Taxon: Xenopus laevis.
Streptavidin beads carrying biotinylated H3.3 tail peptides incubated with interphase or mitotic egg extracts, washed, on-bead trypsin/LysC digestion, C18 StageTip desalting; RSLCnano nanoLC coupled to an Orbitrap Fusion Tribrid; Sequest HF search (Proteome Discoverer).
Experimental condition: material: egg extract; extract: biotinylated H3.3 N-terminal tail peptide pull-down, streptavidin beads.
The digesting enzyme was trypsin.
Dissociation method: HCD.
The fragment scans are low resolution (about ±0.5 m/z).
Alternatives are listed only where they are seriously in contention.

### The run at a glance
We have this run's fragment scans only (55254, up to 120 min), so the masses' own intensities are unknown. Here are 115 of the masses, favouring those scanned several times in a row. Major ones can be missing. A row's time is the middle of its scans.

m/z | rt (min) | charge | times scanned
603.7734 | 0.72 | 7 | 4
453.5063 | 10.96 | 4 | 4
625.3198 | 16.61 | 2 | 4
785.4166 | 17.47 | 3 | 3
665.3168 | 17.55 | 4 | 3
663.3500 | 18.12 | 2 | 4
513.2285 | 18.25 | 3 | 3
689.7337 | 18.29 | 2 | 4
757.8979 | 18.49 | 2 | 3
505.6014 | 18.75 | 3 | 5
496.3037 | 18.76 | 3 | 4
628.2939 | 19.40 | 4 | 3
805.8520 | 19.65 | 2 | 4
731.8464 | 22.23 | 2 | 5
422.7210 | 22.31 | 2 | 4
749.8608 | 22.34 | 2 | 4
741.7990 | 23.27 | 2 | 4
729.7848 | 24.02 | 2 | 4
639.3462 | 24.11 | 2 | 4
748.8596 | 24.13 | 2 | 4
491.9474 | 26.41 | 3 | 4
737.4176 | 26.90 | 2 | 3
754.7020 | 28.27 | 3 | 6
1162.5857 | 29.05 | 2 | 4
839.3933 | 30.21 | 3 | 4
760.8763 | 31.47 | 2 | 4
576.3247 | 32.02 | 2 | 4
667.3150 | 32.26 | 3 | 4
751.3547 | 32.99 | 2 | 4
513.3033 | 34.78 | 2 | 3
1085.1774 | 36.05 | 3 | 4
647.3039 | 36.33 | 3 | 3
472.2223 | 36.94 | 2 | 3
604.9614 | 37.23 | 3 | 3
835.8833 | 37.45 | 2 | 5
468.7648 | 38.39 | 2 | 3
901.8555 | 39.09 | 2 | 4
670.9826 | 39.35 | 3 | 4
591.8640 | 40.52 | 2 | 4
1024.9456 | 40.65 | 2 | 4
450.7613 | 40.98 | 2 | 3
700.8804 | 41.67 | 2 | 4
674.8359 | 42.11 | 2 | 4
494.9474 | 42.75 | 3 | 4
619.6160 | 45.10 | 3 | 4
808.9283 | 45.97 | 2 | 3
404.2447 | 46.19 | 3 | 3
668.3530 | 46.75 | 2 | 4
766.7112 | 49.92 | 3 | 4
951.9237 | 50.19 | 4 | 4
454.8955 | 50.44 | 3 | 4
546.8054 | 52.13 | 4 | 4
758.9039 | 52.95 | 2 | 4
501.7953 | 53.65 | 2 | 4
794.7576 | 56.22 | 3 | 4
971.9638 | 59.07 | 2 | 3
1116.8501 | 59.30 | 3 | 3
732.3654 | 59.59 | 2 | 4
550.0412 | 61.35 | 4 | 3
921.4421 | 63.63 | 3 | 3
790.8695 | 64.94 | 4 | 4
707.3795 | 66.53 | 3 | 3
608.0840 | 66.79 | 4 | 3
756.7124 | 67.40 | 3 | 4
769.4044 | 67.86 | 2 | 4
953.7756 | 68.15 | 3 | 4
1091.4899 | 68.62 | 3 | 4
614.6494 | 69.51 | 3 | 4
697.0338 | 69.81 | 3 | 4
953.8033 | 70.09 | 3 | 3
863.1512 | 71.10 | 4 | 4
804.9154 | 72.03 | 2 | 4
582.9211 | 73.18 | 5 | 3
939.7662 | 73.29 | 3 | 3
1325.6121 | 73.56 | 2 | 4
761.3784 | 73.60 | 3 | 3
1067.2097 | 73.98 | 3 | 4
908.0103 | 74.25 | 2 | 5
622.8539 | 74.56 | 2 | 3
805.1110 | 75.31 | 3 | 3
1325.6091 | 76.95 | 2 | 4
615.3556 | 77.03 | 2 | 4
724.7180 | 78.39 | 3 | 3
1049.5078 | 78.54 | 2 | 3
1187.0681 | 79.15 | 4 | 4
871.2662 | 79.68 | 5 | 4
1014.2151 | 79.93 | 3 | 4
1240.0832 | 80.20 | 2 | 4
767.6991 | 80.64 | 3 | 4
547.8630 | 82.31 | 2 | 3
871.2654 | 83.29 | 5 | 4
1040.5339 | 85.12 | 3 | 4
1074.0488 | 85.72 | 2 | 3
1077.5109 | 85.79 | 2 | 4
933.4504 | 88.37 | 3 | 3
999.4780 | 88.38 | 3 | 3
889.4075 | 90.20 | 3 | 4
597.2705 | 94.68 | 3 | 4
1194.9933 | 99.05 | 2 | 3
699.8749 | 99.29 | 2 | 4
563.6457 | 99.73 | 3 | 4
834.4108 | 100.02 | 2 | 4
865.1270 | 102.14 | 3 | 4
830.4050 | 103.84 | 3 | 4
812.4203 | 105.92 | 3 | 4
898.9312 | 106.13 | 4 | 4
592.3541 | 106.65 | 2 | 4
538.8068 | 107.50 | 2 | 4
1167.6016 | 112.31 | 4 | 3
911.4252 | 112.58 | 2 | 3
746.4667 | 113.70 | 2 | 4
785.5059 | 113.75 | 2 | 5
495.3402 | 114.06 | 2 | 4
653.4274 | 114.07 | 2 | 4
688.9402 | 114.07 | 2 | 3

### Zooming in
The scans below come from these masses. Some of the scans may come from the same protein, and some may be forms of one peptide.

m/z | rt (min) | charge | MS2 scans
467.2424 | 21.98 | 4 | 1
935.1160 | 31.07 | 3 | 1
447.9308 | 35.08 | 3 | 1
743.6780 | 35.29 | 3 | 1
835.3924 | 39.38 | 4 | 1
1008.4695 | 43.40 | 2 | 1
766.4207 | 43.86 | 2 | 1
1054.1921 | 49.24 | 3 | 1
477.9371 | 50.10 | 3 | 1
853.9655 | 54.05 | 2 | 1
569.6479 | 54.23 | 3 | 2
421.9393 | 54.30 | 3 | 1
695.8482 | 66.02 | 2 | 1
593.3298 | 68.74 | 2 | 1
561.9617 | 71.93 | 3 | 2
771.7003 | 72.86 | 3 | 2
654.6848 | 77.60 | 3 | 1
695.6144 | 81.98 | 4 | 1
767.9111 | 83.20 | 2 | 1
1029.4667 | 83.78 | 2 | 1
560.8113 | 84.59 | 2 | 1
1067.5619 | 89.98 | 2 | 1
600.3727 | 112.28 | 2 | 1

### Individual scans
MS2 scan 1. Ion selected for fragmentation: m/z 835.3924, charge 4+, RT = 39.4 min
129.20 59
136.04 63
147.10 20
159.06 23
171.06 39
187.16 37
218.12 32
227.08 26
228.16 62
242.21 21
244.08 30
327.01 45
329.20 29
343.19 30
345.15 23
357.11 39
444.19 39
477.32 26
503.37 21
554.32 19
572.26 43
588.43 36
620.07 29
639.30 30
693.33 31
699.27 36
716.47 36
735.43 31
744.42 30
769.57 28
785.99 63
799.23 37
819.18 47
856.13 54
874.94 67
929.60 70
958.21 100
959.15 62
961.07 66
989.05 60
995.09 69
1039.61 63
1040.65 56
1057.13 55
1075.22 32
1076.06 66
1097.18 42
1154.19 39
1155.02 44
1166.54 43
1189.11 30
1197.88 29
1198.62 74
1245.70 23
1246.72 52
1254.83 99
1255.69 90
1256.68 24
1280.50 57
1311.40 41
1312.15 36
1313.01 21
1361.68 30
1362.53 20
Peak identities: 129.20 y1-H2O | 136.04 Y immonium | 147.10 y1 | 171.06 b2 | 218.12 y2 | 228.16 b3 | 329.20 y3-H2O or a4 | 357.11 b4 | 444.19 y4 | 554.32 y5-H2O | 572.26 y5 | 620.07 y17+++ | 639.30 y18+++ | 744.42 y7 | 799.23 y22+++ or y14++ | 856.13 y16++ | 874.94 y24+++ | 929.60 y17++ | 958.21 y18++ | 995.09 y28+++ | 1039.61 y19++ | 1057.13 y30+++ | 1076.06 y31+++ | 1097.18 y20++ | 1155.02 y21++ | 1197.88 y22++
Likeliest peptide: IGGETGTTINSN[Deamidated]DYGFGGQKRPLDDGDQPEAK
Certainty: very low, 30%
Alternative assignments: IGGETGTTINSNDYGFGGQKRPLDDGDQPEAK selected as M+1, very low, 30%; IGGETGTTIN[Deamidated]SNDYGFGGQKRPLDDGDQPEAK, very low, 25%; something unlisted, very low, 15%
Source protein: Far upstream element-binding protein 1 (fubp1.S, A0A8J0V8K7), if the peptide is right

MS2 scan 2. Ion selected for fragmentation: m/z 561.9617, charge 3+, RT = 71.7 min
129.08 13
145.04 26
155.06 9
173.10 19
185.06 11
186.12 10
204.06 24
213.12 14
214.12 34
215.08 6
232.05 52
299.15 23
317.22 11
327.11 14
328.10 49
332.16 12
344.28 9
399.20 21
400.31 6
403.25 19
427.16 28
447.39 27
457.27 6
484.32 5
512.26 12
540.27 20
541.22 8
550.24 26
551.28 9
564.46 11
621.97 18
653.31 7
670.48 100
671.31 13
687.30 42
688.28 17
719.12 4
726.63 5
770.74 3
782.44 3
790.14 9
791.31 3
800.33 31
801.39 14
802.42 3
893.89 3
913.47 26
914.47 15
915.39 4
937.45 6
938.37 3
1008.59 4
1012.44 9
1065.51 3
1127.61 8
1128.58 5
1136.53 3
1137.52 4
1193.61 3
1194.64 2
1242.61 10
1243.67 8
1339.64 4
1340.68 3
Peak identities: 173.10 y3++ | 232.05 y2 | 327.11 y3-H2O | 328.10 y3-NH3 or y8-H2O+++ | 447.39 b11+++ | 540.27 b5-NH3 | 541.22 b5-NH3 M+1 | 564.46 y9++ | 670.48 b11++ | 687.30 y11++ | 790.14 y13-H2O++ | 1065.51 b9-NH3 | 1127.61 y9 | 1128.58 y9 M+1 | 1193.61 b10-H2O | 1194.64 b10-H2O M+1 | 1339.64 b11 | 1340.68 b11 M+1
Likeliest peptide: SSHNMQIQREKLGR
Certainty: high, 90%
Source protein: Uncharacterized protein C11orf96 homolog (c4h11orf96.S, A0A1L8GE83)

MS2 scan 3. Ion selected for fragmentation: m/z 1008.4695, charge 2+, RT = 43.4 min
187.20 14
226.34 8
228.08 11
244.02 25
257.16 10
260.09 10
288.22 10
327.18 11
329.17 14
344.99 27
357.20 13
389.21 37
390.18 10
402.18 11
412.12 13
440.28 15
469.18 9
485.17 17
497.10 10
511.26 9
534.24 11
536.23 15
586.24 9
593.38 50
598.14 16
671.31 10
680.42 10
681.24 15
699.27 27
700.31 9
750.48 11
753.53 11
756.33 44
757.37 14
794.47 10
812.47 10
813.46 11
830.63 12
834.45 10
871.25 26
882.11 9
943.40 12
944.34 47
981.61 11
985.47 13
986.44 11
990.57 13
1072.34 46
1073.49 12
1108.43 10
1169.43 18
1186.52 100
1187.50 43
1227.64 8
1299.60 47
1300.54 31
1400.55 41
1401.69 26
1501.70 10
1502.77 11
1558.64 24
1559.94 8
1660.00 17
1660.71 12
Peak identities: 228.08 b3 | 257.16 y2-H2O | 329.17 a4 | 357.20 b4 | 389.21 y4 | 390.18 y4 M+1 | 440.28 b5-H2O | 536.23 y5 | 593.38 y6 | 699.27 b8-H2O | 700.31 b8-H2O M+1 | 756.33 y7 | 757.37 y7 M+1 | 812.47 b9-H2O | 871.25 y8 | 944.34 b10 | 985.47 y9 | 1072.34 y10 | 1073.49 y10 M+1 | 1169.43 y11-NH3 | 1186.52 y11 | 1187.50 y11 M+1 | 1299.60 y12 | 1300.54 y12 M+1 | 1400.55 y13 | 1401.69 y13 M+1 | 1501.70 y14 | 1502.77 y14 M+1 | 1558.64 y15
Likeliest peptide: IGGETGTTINSNDYGFGGQK
Certainty: very high, 99%
Source protein: Far upstream element-binding protein 1 (fubp1.S, A0A8J0V8K7)

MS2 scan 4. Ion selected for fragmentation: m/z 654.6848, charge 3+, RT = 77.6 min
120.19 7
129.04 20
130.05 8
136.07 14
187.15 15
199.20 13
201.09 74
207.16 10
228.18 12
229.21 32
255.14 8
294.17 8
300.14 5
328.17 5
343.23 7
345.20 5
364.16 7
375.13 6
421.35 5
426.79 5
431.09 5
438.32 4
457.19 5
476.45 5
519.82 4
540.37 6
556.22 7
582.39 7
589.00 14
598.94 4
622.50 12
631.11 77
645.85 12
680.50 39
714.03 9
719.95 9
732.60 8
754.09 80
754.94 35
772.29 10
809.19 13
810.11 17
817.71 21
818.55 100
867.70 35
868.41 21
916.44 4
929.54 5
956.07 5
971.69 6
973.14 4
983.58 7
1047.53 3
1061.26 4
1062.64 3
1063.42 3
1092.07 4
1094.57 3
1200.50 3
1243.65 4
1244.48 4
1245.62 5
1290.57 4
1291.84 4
Peak identities: 120.19 F immonium | 201.09 a2 | 229.21 b2 | 255.14 y2-NH3 | 300.14 a3 | 328.17 b3 | 343.23 y3 | 438.32 b4-H2O | 457.19 y4 | 582.39 y9++ | 631.11 y10++ | 680.50 y11++ | 732.60 y6 | 754.09 y12++ | 817.71 y13++ | 867.70 y14++ | 1243.65 y10-NH3
Likeliest peptide: DIVQFVPFRQFQNAPR
Certainty: very high, 99%
Source protein: Copine-3 (cpne1.L, A0A8J0TRS1)

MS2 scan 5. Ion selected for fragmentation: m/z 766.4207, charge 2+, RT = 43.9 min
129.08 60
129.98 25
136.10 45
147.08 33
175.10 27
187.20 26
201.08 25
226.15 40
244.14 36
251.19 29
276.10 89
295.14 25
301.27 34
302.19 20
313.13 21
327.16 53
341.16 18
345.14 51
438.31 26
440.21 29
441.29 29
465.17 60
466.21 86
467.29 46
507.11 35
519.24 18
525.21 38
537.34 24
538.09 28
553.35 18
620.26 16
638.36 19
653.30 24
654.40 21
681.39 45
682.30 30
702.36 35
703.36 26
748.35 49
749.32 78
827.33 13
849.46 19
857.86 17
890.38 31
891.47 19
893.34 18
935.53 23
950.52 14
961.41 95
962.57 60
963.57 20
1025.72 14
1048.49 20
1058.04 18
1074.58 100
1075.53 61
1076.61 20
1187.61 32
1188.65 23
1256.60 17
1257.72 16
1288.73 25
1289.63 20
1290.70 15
Peak identities: 175.10 y1 | 226.15 b3-H2O | 244.14 b3 | 276.10 y2 | 327.16 b4-H2O | 345.14 b4 | 440.21 b5-H2O | 519.24 y4 | 553.35 b6-H2O | 890.38 y7 | 891.47 y7 M+1 | 961.41 y8 | 962.57 y8 M+1 | 1074.58 y9 | 1075.53 y9 M+1 | 1187.61 y10 | 1188.65 y10 M+1 | 1256.60 b12 | 1257.72 b12 M+1 | 1288.73 y11 | 1289.63 y11 M+1
Likeliest peptide: GSVTIIAEEIKDTR
Certainty: very high, 99%
Source protein: Copine-3 (cpne1.L, A0A8J0TRS1)

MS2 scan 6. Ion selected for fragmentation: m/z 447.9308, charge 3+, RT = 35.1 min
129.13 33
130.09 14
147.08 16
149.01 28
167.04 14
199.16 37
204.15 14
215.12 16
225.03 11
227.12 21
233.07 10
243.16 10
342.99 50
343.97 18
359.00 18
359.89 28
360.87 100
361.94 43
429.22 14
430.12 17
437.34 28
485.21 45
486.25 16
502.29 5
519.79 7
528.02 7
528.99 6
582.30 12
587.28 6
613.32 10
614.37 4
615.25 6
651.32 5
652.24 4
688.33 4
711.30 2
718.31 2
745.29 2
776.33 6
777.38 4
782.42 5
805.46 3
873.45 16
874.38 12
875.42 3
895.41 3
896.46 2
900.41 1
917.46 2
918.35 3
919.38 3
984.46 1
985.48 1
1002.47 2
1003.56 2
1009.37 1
Peak identities: 129.13 y1-H2O | 147.08 y1 | 199.16 a2 | 204.15 y2 | 227.12 b2 | 243.16 y5++ | 429.22 b7++ | 437.34 y8++ | 485.21 y5 | 486.25 y5 M+1 | 613.32 y6 | 614.37 y6 M+1 | 711.30 b6-H2O | 776.33 y7 | 873.45 y8 | 1002.47 y9
Likeliest peptide: LLLEPYKPPSGK
Certainty: very high, 99%
Source protein: ATPase GET3 (get3, Q6GNQ1)

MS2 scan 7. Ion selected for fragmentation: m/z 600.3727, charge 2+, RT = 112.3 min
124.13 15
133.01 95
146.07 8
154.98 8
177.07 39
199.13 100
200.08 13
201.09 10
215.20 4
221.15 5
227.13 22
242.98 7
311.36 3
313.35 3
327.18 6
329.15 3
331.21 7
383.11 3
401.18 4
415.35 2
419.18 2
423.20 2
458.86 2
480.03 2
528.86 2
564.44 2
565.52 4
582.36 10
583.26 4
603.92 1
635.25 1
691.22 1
Peak identities: nothing assigned
Likeliest peptide: unidentified

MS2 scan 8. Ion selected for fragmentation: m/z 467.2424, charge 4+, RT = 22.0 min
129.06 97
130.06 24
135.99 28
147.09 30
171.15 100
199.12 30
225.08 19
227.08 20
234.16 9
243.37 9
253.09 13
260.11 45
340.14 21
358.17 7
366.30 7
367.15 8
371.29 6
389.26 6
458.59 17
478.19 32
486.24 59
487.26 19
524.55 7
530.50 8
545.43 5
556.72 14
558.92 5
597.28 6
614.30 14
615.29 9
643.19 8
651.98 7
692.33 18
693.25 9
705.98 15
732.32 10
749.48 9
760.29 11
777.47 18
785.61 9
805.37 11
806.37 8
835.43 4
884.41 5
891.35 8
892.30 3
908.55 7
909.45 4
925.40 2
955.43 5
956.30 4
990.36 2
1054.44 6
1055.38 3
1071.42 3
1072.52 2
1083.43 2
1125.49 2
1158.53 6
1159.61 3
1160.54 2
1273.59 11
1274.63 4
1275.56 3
Peak identities: 129.06 y1-H2O | 135.99 Y immonium | 147.09 y1 | 171.15 a2 | 199.12 b2 | 260.11 y2 | 371.29 y3-H2O | 486.24 y4 | 487.26 y4 M+1 | 545.43 b10++ | 556.72 y14+++ | 597.28 y5-NH3 | 614.30 y5 | 705.98 y11++ | 749.48 y12++ | 777.47 y6 | 884.41 y15++ | 891.35 y7-NH3 | 892.30 y7-NH3 M+1 | 908.55 y7 | 909.45 y7 M+1 | 1158.53 y9 | 1159.61 y9 M+1 | 1273.59 y10 | 1274.63 y10 M+1
Likeliest peptide: VVVASHDSYMYKPELK
Certainty: very high, 99%
Source protein: TRPM8 channel-associated factor homolog (LOC108711268, A0A1L8GZZ1)

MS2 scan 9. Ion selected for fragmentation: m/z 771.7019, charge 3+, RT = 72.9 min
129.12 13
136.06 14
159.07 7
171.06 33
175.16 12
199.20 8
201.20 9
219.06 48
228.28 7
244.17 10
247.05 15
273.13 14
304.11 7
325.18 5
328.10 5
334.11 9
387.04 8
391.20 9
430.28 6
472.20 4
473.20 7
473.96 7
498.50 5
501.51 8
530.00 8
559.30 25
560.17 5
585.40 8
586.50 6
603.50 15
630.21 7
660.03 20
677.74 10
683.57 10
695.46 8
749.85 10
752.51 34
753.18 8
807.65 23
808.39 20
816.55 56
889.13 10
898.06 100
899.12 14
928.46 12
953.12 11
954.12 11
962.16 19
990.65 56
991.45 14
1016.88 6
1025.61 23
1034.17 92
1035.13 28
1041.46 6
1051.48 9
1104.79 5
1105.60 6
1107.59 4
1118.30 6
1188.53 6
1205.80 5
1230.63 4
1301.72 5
Peak identities: 136.06 Y immonium | 175.16 y1 | 219.06 a2 | 247.05 b2 | 334.11 b3 | 391.20 b4 | 430.28 y3 | 473.20 y8++ | 530.00 y9++ | 559.30 y4 | 560.17 y4 M+1 | 603.50 y10++ | 660.03 y11++ | 695.46 y12++ | 752.51 y13++ | 816.55 y14++ | 889.13 y15-H2O++ | 898.06 y15++ | 928.46 y8-NH3 | 953.12 y16-H2O++ | 962.16 y16++ | 990.65 y17++ | 1034.17 y18++ | 1041.46 y9-NH3 | 1188.53 y10-NH3 | 1205.80 y10 | 1301.72 y11-NH3
Likeliest peptide: DMSGQYQNALFLGDVDERVR
Certainty: very high, 99%
Source protein: Coatomer subunit alpha (copa.L, A0A8J0TIC5)

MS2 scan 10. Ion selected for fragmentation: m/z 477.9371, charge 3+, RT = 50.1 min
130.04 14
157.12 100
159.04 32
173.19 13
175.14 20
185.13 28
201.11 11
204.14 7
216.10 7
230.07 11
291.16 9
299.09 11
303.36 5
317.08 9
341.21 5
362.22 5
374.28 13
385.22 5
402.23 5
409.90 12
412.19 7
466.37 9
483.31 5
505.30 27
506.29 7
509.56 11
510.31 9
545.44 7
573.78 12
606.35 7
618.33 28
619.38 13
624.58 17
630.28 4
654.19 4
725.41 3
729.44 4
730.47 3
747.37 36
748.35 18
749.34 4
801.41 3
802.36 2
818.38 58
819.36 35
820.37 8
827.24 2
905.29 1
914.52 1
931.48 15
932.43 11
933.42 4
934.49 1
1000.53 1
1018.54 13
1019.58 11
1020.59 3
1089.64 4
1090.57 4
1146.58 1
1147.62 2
Peak identities: 157.12 a2 or y1-H2O | 175.14 y1 | 185.13 b2 | 374.28 y3 | 409.90 y7++ | 466.37 y8++ | 483.31 b6-H2O | 505.30 y4 | 506.29 y4 M+1 | 545.44 y10++ | 573.78 y11++ | 618.33 y5 | 619.38 y5 M+1 | 624.58 y12++ | 729.44 y6-H2O | 747.37 y6 | 748.35 y6 M+1 | 801.41 y7-NH3 | 802.36 y7-NH3 M+1 | 818.38 y7 | 819.36 y7 M+1 | 931.48 y8 | 932.43 y8 M+1 | 1018.54 y9 | 1089.64 y10 | 1146.58 y11
Likeliest peptide: AITGASLAEIMAKR
Certainty: very high, 99%
Source protein: Large ribosomal subunit protein eL24 (rpl24.S, A0A1L8H8B8)

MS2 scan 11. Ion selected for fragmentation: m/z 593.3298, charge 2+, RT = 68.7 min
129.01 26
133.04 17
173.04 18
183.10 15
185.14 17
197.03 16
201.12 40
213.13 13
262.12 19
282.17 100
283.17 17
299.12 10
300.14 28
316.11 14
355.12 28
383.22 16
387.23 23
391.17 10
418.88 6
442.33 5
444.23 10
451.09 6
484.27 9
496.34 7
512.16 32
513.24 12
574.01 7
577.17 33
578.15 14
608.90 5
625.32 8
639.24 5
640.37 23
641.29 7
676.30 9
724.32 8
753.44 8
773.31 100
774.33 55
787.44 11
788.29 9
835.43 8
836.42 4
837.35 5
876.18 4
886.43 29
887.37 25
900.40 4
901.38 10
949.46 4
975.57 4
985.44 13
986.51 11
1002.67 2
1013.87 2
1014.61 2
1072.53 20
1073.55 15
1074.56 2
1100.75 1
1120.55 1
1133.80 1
Peak identities: 173.04 a2 | 183.10 b2-H2O | 201.12 b2 | 262.12 y2 | 282.17 b3-H2O | 300.14 b3 | 387.23 y6++ | 391.17 y3 | 444.23 y7++ | 484.27 y8-H2O++ | 577.17 y4 | 578.15 y4 M+1 | 676.30 y5 | 773.31 y6 | 774.33 y6 M+1 | 886.43 y7 | 985.44 y8 | 1072.53 y9 | 1073.55 y9 M+1
Likeliest peptide: LSVLPVWEKD
Certainty: very high, 99%
Source protein: TRPM8 channel-associated factor homolog (LOC108711268, A0A1L8GZZ1)

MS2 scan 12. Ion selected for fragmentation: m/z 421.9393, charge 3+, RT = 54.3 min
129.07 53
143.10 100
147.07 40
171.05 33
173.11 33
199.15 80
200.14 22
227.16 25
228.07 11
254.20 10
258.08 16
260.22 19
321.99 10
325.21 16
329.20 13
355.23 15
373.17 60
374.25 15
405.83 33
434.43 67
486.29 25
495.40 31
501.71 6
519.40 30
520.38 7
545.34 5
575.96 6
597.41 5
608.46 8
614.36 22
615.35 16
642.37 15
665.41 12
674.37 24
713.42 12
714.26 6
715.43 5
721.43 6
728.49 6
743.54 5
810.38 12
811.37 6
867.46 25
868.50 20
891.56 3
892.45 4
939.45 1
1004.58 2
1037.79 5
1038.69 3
Peak identities: 129.07 y1-H2O | 147.07 y1 | 199.15 a2 | 227.16 b2 | 258.08 y2-H2O | 355.23 y3-H2O | 373.17 y3 | 374.25 y3 M+1 | 405.83 y7++ | 434.43 y8++ | 486.29 y4 | 519.40 y10++ | 575.96 y11++ | 597.41 y5-NH3 | 614.36 y5 | 713.42 y6 | 714.26 y6 M+1 | 810.38 y7 | 811.37 y7 M+1 | 867.46 y8 | 891.56 b9 | 1037.79 y10 | 1038.69 y10 M+1
Likeliest peptide: LLGLGPVKLPEK
Certainty: very high, 99%
Source protein: Copine-3 (cpne1.L, A0A8J0TRS1)

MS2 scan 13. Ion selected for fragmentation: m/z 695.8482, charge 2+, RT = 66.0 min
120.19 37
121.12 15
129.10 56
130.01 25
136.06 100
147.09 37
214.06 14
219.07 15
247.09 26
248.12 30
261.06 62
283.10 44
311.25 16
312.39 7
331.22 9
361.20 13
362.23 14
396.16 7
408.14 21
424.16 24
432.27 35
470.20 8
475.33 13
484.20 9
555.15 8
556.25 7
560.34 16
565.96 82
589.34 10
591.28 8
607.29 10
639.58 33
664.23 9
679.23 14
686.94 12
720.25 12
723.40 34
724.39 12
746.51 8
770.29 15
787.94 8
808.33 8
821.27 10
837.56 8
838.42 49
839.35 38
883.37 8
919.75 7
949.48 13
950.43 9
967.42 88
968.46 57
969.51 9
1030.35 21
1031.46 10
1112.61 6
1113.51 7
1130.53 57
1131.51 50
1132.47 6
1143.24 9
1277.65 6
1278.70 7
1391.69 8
Peak identities: 120.19 F immonium | 129.10 y1-H2O | 136.06 Y immonium | 147.09 y1 | 248.12 y2 | 261.06 b2 | 361.20 y3 | 362.23 y6++ | 396.16 a3 | 424.16 b3 | 432.27 y4 | 475.33 y8-H2O++ | 484.20 y8++ | 560.34 y5 | 565.96 y9++ | 639.58 y10++ | 686.94 precursor-H2O++ | 723.40 y6 | 724.39 y6 M+1 | 838.42 y7 | 949.48 y8-H2O | 967.42 y8 | 968.46 y8 M+1 | 1030.35 b8 | 1031.46 b8 M+1 | 1112.61 y9-H2O | 1113.51 y9-NH3 | 1130.53 y9 | 1131.51 y9 M+1 | 1277.65 y10
Likeliest peptide: [Acetyl]-AFYEDYKALTK
Certainty: very high, 99%
Source protein: TRPM8 channel-associated factor homolog (LOC108711268, A0A1L8GZZ1)

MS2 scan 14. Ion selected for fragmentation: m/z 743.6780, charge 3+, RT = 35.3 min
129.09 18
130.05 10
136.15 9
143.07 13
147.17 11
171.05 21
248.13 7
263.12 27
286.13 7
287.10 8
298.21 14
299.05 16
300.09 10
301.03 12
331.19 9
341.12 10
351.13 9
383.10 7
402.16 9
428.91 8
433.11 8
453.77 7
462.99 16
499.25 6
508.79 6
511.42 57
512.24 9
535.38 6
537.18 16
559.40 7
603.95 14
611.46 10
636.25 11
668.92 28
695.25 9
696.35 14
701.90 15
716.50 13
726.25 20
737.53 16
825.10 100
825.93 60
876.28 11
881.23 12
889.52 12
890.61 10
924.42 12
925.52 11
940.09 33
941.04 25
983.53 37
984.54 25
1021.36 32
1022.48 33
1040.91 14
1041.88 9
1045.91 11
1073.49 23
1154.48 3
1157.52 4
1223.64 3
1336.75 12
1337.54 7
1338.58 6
Peak identities: 143.07 a2 | 171.05 b2 | 286.13 y2-NH3 | 331.19 a4 | 341.12 b4-H2O | 462.99 y7++ | 511.42 y8++ | 559.40 y4 | 611.46 y10-H2O++ | 668.92 y11++ | 696.35 y5 | 701.90 b14++ | 876.28 b9-NH3 | 924.42 y7 | 1021.36 y8 | 1336.75 y11
Likeliest peptide: VASTNDSFAPSMPPMHQQQR
Certainty: high, 90%
Source protein: Far upstream element-binding protein 1 (fubp1.S, A0A8J0V8K7)

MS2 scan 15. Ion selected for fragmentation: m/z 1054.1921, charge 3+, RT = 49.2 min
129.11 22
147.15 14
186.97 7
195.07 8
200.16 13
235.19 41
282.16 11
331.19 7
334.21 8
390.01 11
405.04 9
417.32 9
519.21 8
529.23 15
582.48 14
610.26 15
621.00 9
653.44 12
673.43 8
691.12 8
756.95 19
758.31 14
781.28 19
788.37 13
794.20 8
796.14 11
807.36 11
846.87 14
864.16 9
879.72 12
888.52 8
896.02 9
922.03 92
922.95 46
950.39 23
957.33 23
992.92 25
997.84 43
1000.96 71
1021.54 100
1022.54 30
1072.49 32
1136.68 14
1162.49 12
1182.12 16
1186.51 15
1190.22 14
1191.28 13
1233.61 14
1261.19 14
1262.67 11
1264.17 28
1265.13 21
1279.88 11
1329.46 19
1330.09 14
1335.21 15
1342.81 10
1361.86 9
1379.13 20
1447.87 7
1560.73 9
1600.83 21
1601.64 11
Peak identities: 129.11 y1-H2O | 147.15 y1 | 390.01 y3 | 405.04 b4 | 417.32 y8++ | 519.21 y4 | 781.28 b14++ | 794.20 y23+++ or b23-H2O+++ | 1072.49 y11 | 1233.61 b11 | 1264.17 y24++ | 1361.86 b12 | 1560.73 b14
Likeliest peptide: AVPHVEFPQDIQAKPETAEPAAAAATENEK selected as M+1
Certainty: moderate, 75%
Alternative assignments: something unlisted, very low, 25%
Source protein: Microtubule-associated protein (XELAEV_18030528mg, A0A974HEU8), if the peptide is right

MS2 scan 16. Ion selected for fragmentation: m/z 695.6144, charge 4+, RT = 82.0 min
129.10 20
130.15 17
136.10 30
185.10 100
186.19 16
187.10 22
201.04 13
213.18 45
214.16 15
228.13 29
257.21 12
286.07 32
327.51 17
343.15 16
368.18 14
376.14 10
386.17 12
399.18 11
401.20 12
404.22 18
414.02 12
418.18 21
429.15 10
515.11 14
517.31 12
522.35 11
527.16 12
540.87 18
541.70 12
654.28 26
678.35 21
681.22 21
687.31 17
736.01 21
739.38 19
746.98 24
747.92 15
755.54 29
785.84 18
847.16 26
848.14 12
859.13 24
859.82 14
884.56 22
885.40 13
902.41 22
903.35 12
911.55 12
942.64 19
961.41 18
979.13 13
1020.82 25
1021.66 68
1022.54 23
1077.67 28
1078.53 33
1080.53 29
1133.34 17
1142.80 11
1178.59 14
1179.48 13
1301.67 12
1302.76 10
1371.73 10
Peak identities: 129.10 y1-H2O | 136.10 Y immonium | 185.10 a2 | 213.18 b2 | 228.13 y2-H2O | 386.17 y4-H2O | 399.18 b4 | 404.22 y4 | 517.31 y5 | 540.87 y10++ | 654.28 y6 | 681.22 y19+++ | 739.38 b7 | 884.56 y8 | 885.40 y8 M+1 | 1020.82 y19++ | 1077.67 y20++ | 1080.53 y10 | 1371.73 y13
Likeliest peptide: IVADVQISAGWMHAGYPVMVHLASVK
Certainty: high, 90%
Source protein: TRPM8 channel-associated factor homolog (LOC108711268, A0A1L8GZZ1)

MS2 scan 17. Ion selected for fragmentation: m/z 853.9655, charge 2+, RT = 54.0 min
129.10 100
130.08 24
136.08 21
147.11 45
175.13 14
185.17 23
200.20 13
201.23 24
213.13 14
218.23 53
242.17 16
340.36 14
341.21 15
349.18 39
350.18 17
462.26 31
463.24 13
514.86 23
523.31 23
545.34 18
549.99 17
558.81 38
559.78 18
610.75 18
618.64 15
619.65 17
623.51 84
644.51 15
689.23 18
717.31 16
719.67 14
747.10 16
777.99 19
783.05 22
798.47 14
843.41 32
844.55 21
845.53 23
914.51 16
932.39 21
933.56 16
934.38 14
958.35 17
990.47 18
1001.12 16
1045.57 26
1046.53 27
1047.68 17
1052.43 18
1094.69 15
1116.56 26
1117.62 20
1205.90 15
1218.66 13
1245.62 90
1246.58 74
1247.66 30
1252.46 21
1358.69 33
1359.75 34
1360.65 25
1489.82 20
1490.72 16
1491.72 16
Peak identities: 129.10 y1-H2O | 147.11 y1 | 200.20 y2-H2O | 218.23 y2 | 349.18 y3 | 462.26 y4 | 463.24 y4 M+1 | 523.31 b10++ | 558.81 b11++ | 623.51 b12++ | 717.31 b6 | 914.51 b9-H2O | 932.39 b9 | 990.47 y10 | 1045.57 b10 | 1116.56 b11 | 1117.62 b11 M+1 | 1245.62 b12 | 1246.58 b12 M+1 | 1358.69 b13 | 1359.75 b13 M+1 | 1489.82 b14 | 1490.72 b14 M+1
Likeliest peptide: FQRAITGASLAEIMAK
Certainty: very high, 99%
Source protein: Large ribosomal subunit protein eL24 (rpl24.S, A0A1L8H8B8)

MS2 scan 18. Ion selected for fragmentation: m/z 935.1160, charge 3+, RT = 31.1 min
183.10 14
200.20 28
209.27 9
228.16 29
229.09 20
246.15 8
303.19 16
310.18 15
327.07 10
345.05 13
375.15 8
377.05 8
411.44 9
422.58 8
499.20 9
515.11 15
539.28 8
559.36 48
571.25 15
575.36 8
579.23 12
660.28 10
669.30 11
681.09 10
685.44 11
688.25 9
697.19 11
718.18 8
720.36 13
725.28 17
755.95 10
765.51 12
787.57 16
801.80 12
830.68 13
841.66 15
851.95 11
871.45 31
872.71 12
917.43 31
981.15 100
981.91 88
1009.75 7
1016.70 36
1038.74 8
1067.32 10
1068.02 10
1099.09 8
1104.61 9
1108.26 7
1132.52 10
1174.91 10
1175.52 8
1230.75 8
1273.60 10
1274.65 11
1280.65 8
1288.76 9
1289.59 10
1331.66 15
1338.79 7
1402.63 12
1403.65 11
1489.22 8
Peak identities: 200.20 a2 | 228.16 b2 | 310.18 b3-NH3 | 327.07 b3 | 345.05 y6++ | 375.15 y3 | 422.58 b8++ | 559.36 y5 | 688.25 y6 | 787.57 y7 | 871.45 b17-H2O++ | 981.15 y18++ | 1016.70 y19++ | 1067.32 y20++ | 1174.91 y22++ | 1273.60 y11 | 1288.76 y24++
Likeliest peptide: QVVESQTAPPAGEHVNDQEVEPSVEK
Certainty: high, 90%
Source protein: Cell division cycle-associated protein 3 isoform X1 (cdca3.L, A0A8J1LBT0)

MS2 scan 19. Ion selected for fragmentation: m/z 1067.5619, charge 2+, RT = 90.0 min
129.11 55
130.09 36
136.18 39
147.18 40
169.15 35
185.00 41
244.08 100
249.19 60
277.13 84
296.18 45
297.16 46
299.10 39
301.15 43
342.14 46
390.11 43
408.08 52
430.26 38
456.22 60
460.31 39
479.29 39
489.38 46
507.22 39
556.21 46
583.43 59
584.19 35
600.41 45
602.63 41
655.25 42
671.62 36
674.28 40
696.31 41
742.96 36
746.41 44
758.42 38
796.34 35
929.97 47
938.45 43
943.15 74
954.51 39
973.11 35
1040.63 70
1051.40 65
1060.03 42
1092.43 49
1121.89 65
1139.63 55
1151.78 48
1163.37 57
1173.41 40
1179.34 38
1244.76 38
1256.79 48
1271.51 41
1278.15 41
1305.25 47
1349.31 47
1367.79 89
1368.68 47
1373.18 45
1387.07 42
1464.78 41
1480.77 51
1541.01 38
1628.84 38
Peak identities: 129.11 y1-H2O | 147.18 y1 | 244.08 y2 | 249.19 a2 | 277.13 b2 | 390.11 b3-H2O | 408.08 b3 | 507.22 b4 | 583.43 y5 | 696.31 y6 | 1139.63 y10 | 1367.79 y12 | 1368.68 y12 M+1 | 1480.77 y13
Likeliest peptide: EFMVFLNNSVAWLKPNPK
Certainty: very high, 99%
Source protein: TRPM8 channel-associated factor homolog (LOC108711268, A0A1L8GZZ1)

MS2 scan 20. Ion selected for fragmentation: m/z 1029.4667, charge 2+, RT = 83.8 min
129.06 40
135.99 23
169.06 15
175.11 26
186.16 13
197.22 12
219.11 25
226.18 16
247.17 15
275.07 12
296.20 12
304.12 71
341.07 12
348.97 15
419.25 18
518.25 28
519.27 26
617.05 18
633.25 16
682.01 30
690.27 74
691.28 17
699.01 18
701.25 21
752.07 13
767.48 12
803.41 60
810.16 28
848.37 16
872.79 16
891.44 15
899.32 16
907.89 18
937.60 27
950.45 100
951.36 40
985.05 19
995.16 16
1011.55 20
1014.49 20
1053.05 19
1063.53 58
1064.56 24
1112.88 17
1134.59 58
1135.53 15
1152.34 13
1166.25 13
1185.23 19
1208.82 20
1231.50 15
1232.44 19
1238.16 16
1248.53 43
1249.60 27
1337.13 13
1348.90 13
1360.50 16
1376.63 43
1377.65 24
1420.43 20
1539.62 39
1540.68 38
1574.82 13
Relative to scan 9, the neutral mass is about 255.17 Da lighter. The peaks in common include that scan's b2 and y1. Moved by the same mass: that scan's y4 to 304.12 (y2 here), y10 to 950.45 (y8 here).
Peak identities: 135.99 Y immonium | 175.11 y1 | 219.11 a2 | 247.17 b2 | 304.12 y2 | 419.25 y3 | 518.25 y4 | 633.25 y5 | 690.27 y6 | 691.28 y6 M+1 | 803.41 y7 | 810.16 b7 | 950.45 y8 | 951.36 y8 M+1 | 1063.53 y9 | 1064.56 y9 M+1 | 1134.59 y10 | 1135.53 y10 M+1 | 1248.53 y11 | 1249.60 y11 M+1 | 1376.63 y12 | 1377.65 y12 M+1 | 1539.62 y13
Likeliest peptide: DMSGQYQNALFLGDVDER
Certainty: very high, 99%
Source protein: Coatomer subunit alpha (copa.L, A0A8J0TIC5)

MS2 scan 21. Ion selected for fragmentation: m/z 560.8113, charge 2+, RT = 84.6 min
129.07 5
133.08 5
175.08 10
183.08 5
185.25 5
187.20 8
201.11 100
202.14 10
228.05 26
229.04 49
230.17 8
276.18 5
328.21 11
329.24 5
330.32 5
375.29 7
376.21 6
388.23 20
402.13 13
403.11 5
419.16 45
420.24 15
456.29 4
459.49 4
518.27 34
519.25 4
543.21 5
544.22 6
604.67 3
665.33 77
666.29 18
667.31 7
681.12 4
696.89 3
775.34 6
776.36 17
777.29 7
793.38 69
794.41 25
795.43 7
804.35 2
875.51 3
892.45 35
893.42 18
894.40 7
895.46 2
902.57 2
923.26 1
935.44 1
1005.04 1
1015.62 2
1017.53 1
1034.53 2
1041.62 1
Peak identities: 175.08 y1 | 201.11 a2 | 229.04 b2 | 328.21 b3 | 402.13 y3-NH3 | 419.16 y3 | 420.24 y3 M+1 | 456.29 b4 | 518.27 y4 | 519.25 y4 M+1 | 665.33 y5 | 666.29 y5 M+1 | 775.34 y6-H2O | 776.36 y6-NH3 | 777.29 y6-NH3 M+1 | 793.38 y6 | 794.41 y6 M+1 | 875.51 y7-NH3 | 892.45 y7 | 893.42 y7 M+1
Likeliest peptide: DIVQFVPFR
Certainty: very high, 99%
Source protein: Copine-3 (cpne1.L, A0A8J0TRS1)

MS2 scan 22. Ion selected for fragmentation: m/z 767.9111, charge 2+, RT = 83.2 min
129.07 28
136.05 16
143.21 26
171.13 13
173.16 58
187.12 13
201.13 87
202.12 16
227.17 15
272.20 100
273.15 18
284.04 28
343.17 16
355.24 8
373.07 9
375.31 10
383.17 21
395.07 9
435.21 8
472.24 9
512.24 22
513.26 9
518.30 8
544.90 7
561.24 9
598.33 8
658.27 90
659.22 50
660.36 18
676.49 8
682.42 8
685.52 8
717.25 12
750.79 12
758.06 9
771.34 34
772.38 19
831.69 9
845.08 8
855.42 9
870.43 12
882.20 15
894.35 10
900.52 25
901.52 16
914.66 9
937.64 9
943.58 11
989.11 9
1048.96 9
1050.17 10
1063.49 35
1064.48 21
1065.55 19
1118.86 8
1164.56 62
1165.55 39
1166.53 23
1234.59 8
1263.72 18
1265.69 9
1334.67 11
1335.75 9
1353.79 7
Peak identities: 129.07 y1-H2O | 136.05 Y immonium | 173.16 a2 | 201.13 b2 | 272.20 b3 | 343.17 a4 | 375.31 y3 | 472.24 b5 | 561.24 y4 | 658.27 y5 | 659.22 y5 M+1 | 771.34 y6 | 772.38 y6 M+1 | 900.52 y7 | 901.52 y7 M+1 | 1063.49 y8 | 1064.48 y8 M+1 | 1164.56 y9 | 1165.55 y9 M+1 | 1263.72 y10 | 1334.67 y11 | 1335.75 y11 M+1
Likeliest peptide: SLAVTYELPWVEK
Certainty: very high, 99%
Source protein: Replication factor C subunit 2 (XELAEV_18012800mg, A0A974HZ04)

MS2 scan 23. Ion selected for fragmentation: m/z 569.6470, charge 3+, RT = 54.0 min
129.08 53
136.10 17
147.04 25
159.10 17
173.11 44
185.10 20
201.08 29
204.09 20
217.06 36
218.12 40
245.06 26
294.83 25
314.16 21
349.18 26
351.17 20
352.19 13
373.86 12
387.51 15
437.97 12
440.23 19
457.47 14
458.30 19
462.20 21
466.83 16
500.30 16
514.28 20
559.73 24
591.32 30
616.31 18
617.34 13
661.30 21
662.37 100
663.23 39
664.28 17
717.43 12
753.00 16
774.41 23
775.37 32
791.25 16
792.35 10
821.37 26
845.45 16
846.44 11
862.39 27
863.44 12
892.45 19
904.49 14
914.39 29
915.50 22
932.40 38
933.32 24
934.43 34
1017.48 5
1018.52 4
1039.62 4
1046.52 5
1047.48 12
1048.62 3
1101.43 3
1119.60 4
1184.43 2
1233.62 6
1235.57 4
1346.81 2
Same neutral mass as scan 17, in a different charge state and at about the same time. The peaks in common include that scan's b6, b9, y1, y2, y3 and y4.
Peak identities: 129.08 y1-H2O | 147.04 y1 | 201.08 y2-NH3 | 217.06 b3++ | 218.12 y2 | 349.18 y3 | 462.20 y4 | 466.83 b9++ | 514.28 b10-H2O++ | 591.32 y5 | 616.31 b5 | 662.37 y6 | 663.23 y6 M+1 | 717.43 b6 | 774.41 b7 | 775.37 y7 | 845.45 b8 | 862.39 y8 | 863.44 y8 M+1 | 914.39 b9-H2O | 932.40 b9 | 933.32 b9 M+1 | 1017.48 a10
Likeliest peptide: FQRAITGASLAEIMAK
Certainty: very high, 99%
Source protein: Large ribosomal subunit protein eL24 (rpl24.S, A0A1L8H8B8)

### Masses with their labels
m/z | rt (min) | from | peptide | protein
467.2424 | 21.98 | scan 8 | VVVASHDSYMYKPELK | TRPM8 channel-associated factor homolog (A0A1L8GZZ1)
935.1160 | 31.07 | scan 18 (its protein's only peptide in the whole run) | QVVESQTAPPAGEHVNDQEVEPSVEK | cdca3.L (rests on one peptide)
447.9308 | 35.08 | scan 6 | LLLEPYKPPSGK | get3
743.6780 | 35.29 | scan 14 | VASTNDSFAPSMPPMHQQQR | fubp1.S
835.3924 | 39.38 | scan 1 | IGGETGTTINSN[Deamidated]DYGFGGQKRPLDDGDQPEAK (only a guess) | fubp1.S, if the peptide is right
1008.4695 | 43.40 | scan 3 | IGGETGTTINSNDYGFGGQK | fubp1.S
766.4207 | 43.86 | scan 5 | GSVTIIAEEIKDTR | cpne1.L
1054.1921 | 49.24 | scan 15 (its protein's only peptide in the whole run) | AVPHVEFPQDIQAKPETAEPAAAAATENEK selected as M+1 (uncertain) | Microtubule-associated protein (A0A974HEU8), if the peptide is right (rests on one peptide)
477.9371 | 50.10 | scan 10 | AITGASLAEIMAKR | rpl24.S
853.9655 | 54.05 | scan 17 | FQRAITGASLAEIMAK | rpl24.S
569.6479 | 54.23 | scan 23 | FQRAITGASLAEIMAK | rpl24.S
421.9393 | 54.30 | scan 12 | LLGLGPVKLPEK | cpne1.L
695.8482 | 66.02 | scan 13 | [Acetyl]-AFYEDYKALTK | TRPM8 channel-associated factor homolog (A0A1L8GZZ1)
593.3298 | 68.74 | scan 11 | LSVLPVWEKD | TRPM8 channel-associated factor homolog (A0A1L8GZZ1)
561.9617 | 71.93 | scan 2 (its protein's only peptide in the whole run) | SSHNMQIQREKLGR | c4h11orf96.S (rests on one peptide)
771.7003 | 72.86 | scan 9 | DMSGQYQNALFLGDVDERVR | copa.L
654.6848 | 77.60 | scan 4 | DIVQFVPFRQFQNAPR | cpne1.L
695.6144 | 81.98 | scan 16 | IVADVQISAGWMHAGYPVMVHLASVK | TRPM8 channel-associated factor homolog (A0A1L8GZZ1)
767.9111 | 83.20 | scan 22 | SLAVTYELPWVEK | Replication factor C subunit 2 (A0A974HZ04)
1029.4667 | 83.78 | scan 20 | DMSGQYQNALFLGDVDER | copa.L
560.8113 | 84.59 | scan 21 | DIVQFVPFR | cpne1.L
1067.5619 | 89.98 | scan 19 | EFMVFLNNSVAWLKPNPK | TRPM8 channel-associated factor homolog (A0A1L8GZZ1)
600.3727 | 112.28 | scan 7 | no label | -

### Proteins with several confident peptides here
- Scans 3 and 14: 2 peptides of Far upstream element-binding protein 1 (fubp1.S, A0A8J0V8K7). These scans cover residues 34-53 and 67-86 of its 666 residues. Scan 1 may belong here too.
- Scans 4, 5, 12 and 21: 4 peptides of Copine-3 (cpne1.L, A0A8J0TRS1). These scans cover residues 125-138, 484-499 and 520-531 of its 534 residues.
- Scans 8, 11, 13, 16 and 19: 5 peptides of TRPM8 channel-associated factor homolog (LOC108711268, A0A1L8GZZ1). These scans cover residues 2-12, 71-88, 263-278, 698-723 and 884-893 of its 904 residues.
- Scans 9 and 20: 2 peptides of Coatomer subunit alpha (copa.L, A0A8J0TIC5). These scans cover residues 744-763 of its 1240 residues.
- Scans 10, 17 and 23: 2 peptides of Large ribosomal subunit protein eL24 (rpl24.S, A0A1L8H8B8). These scans cover residues 78-94 of its 155 residues.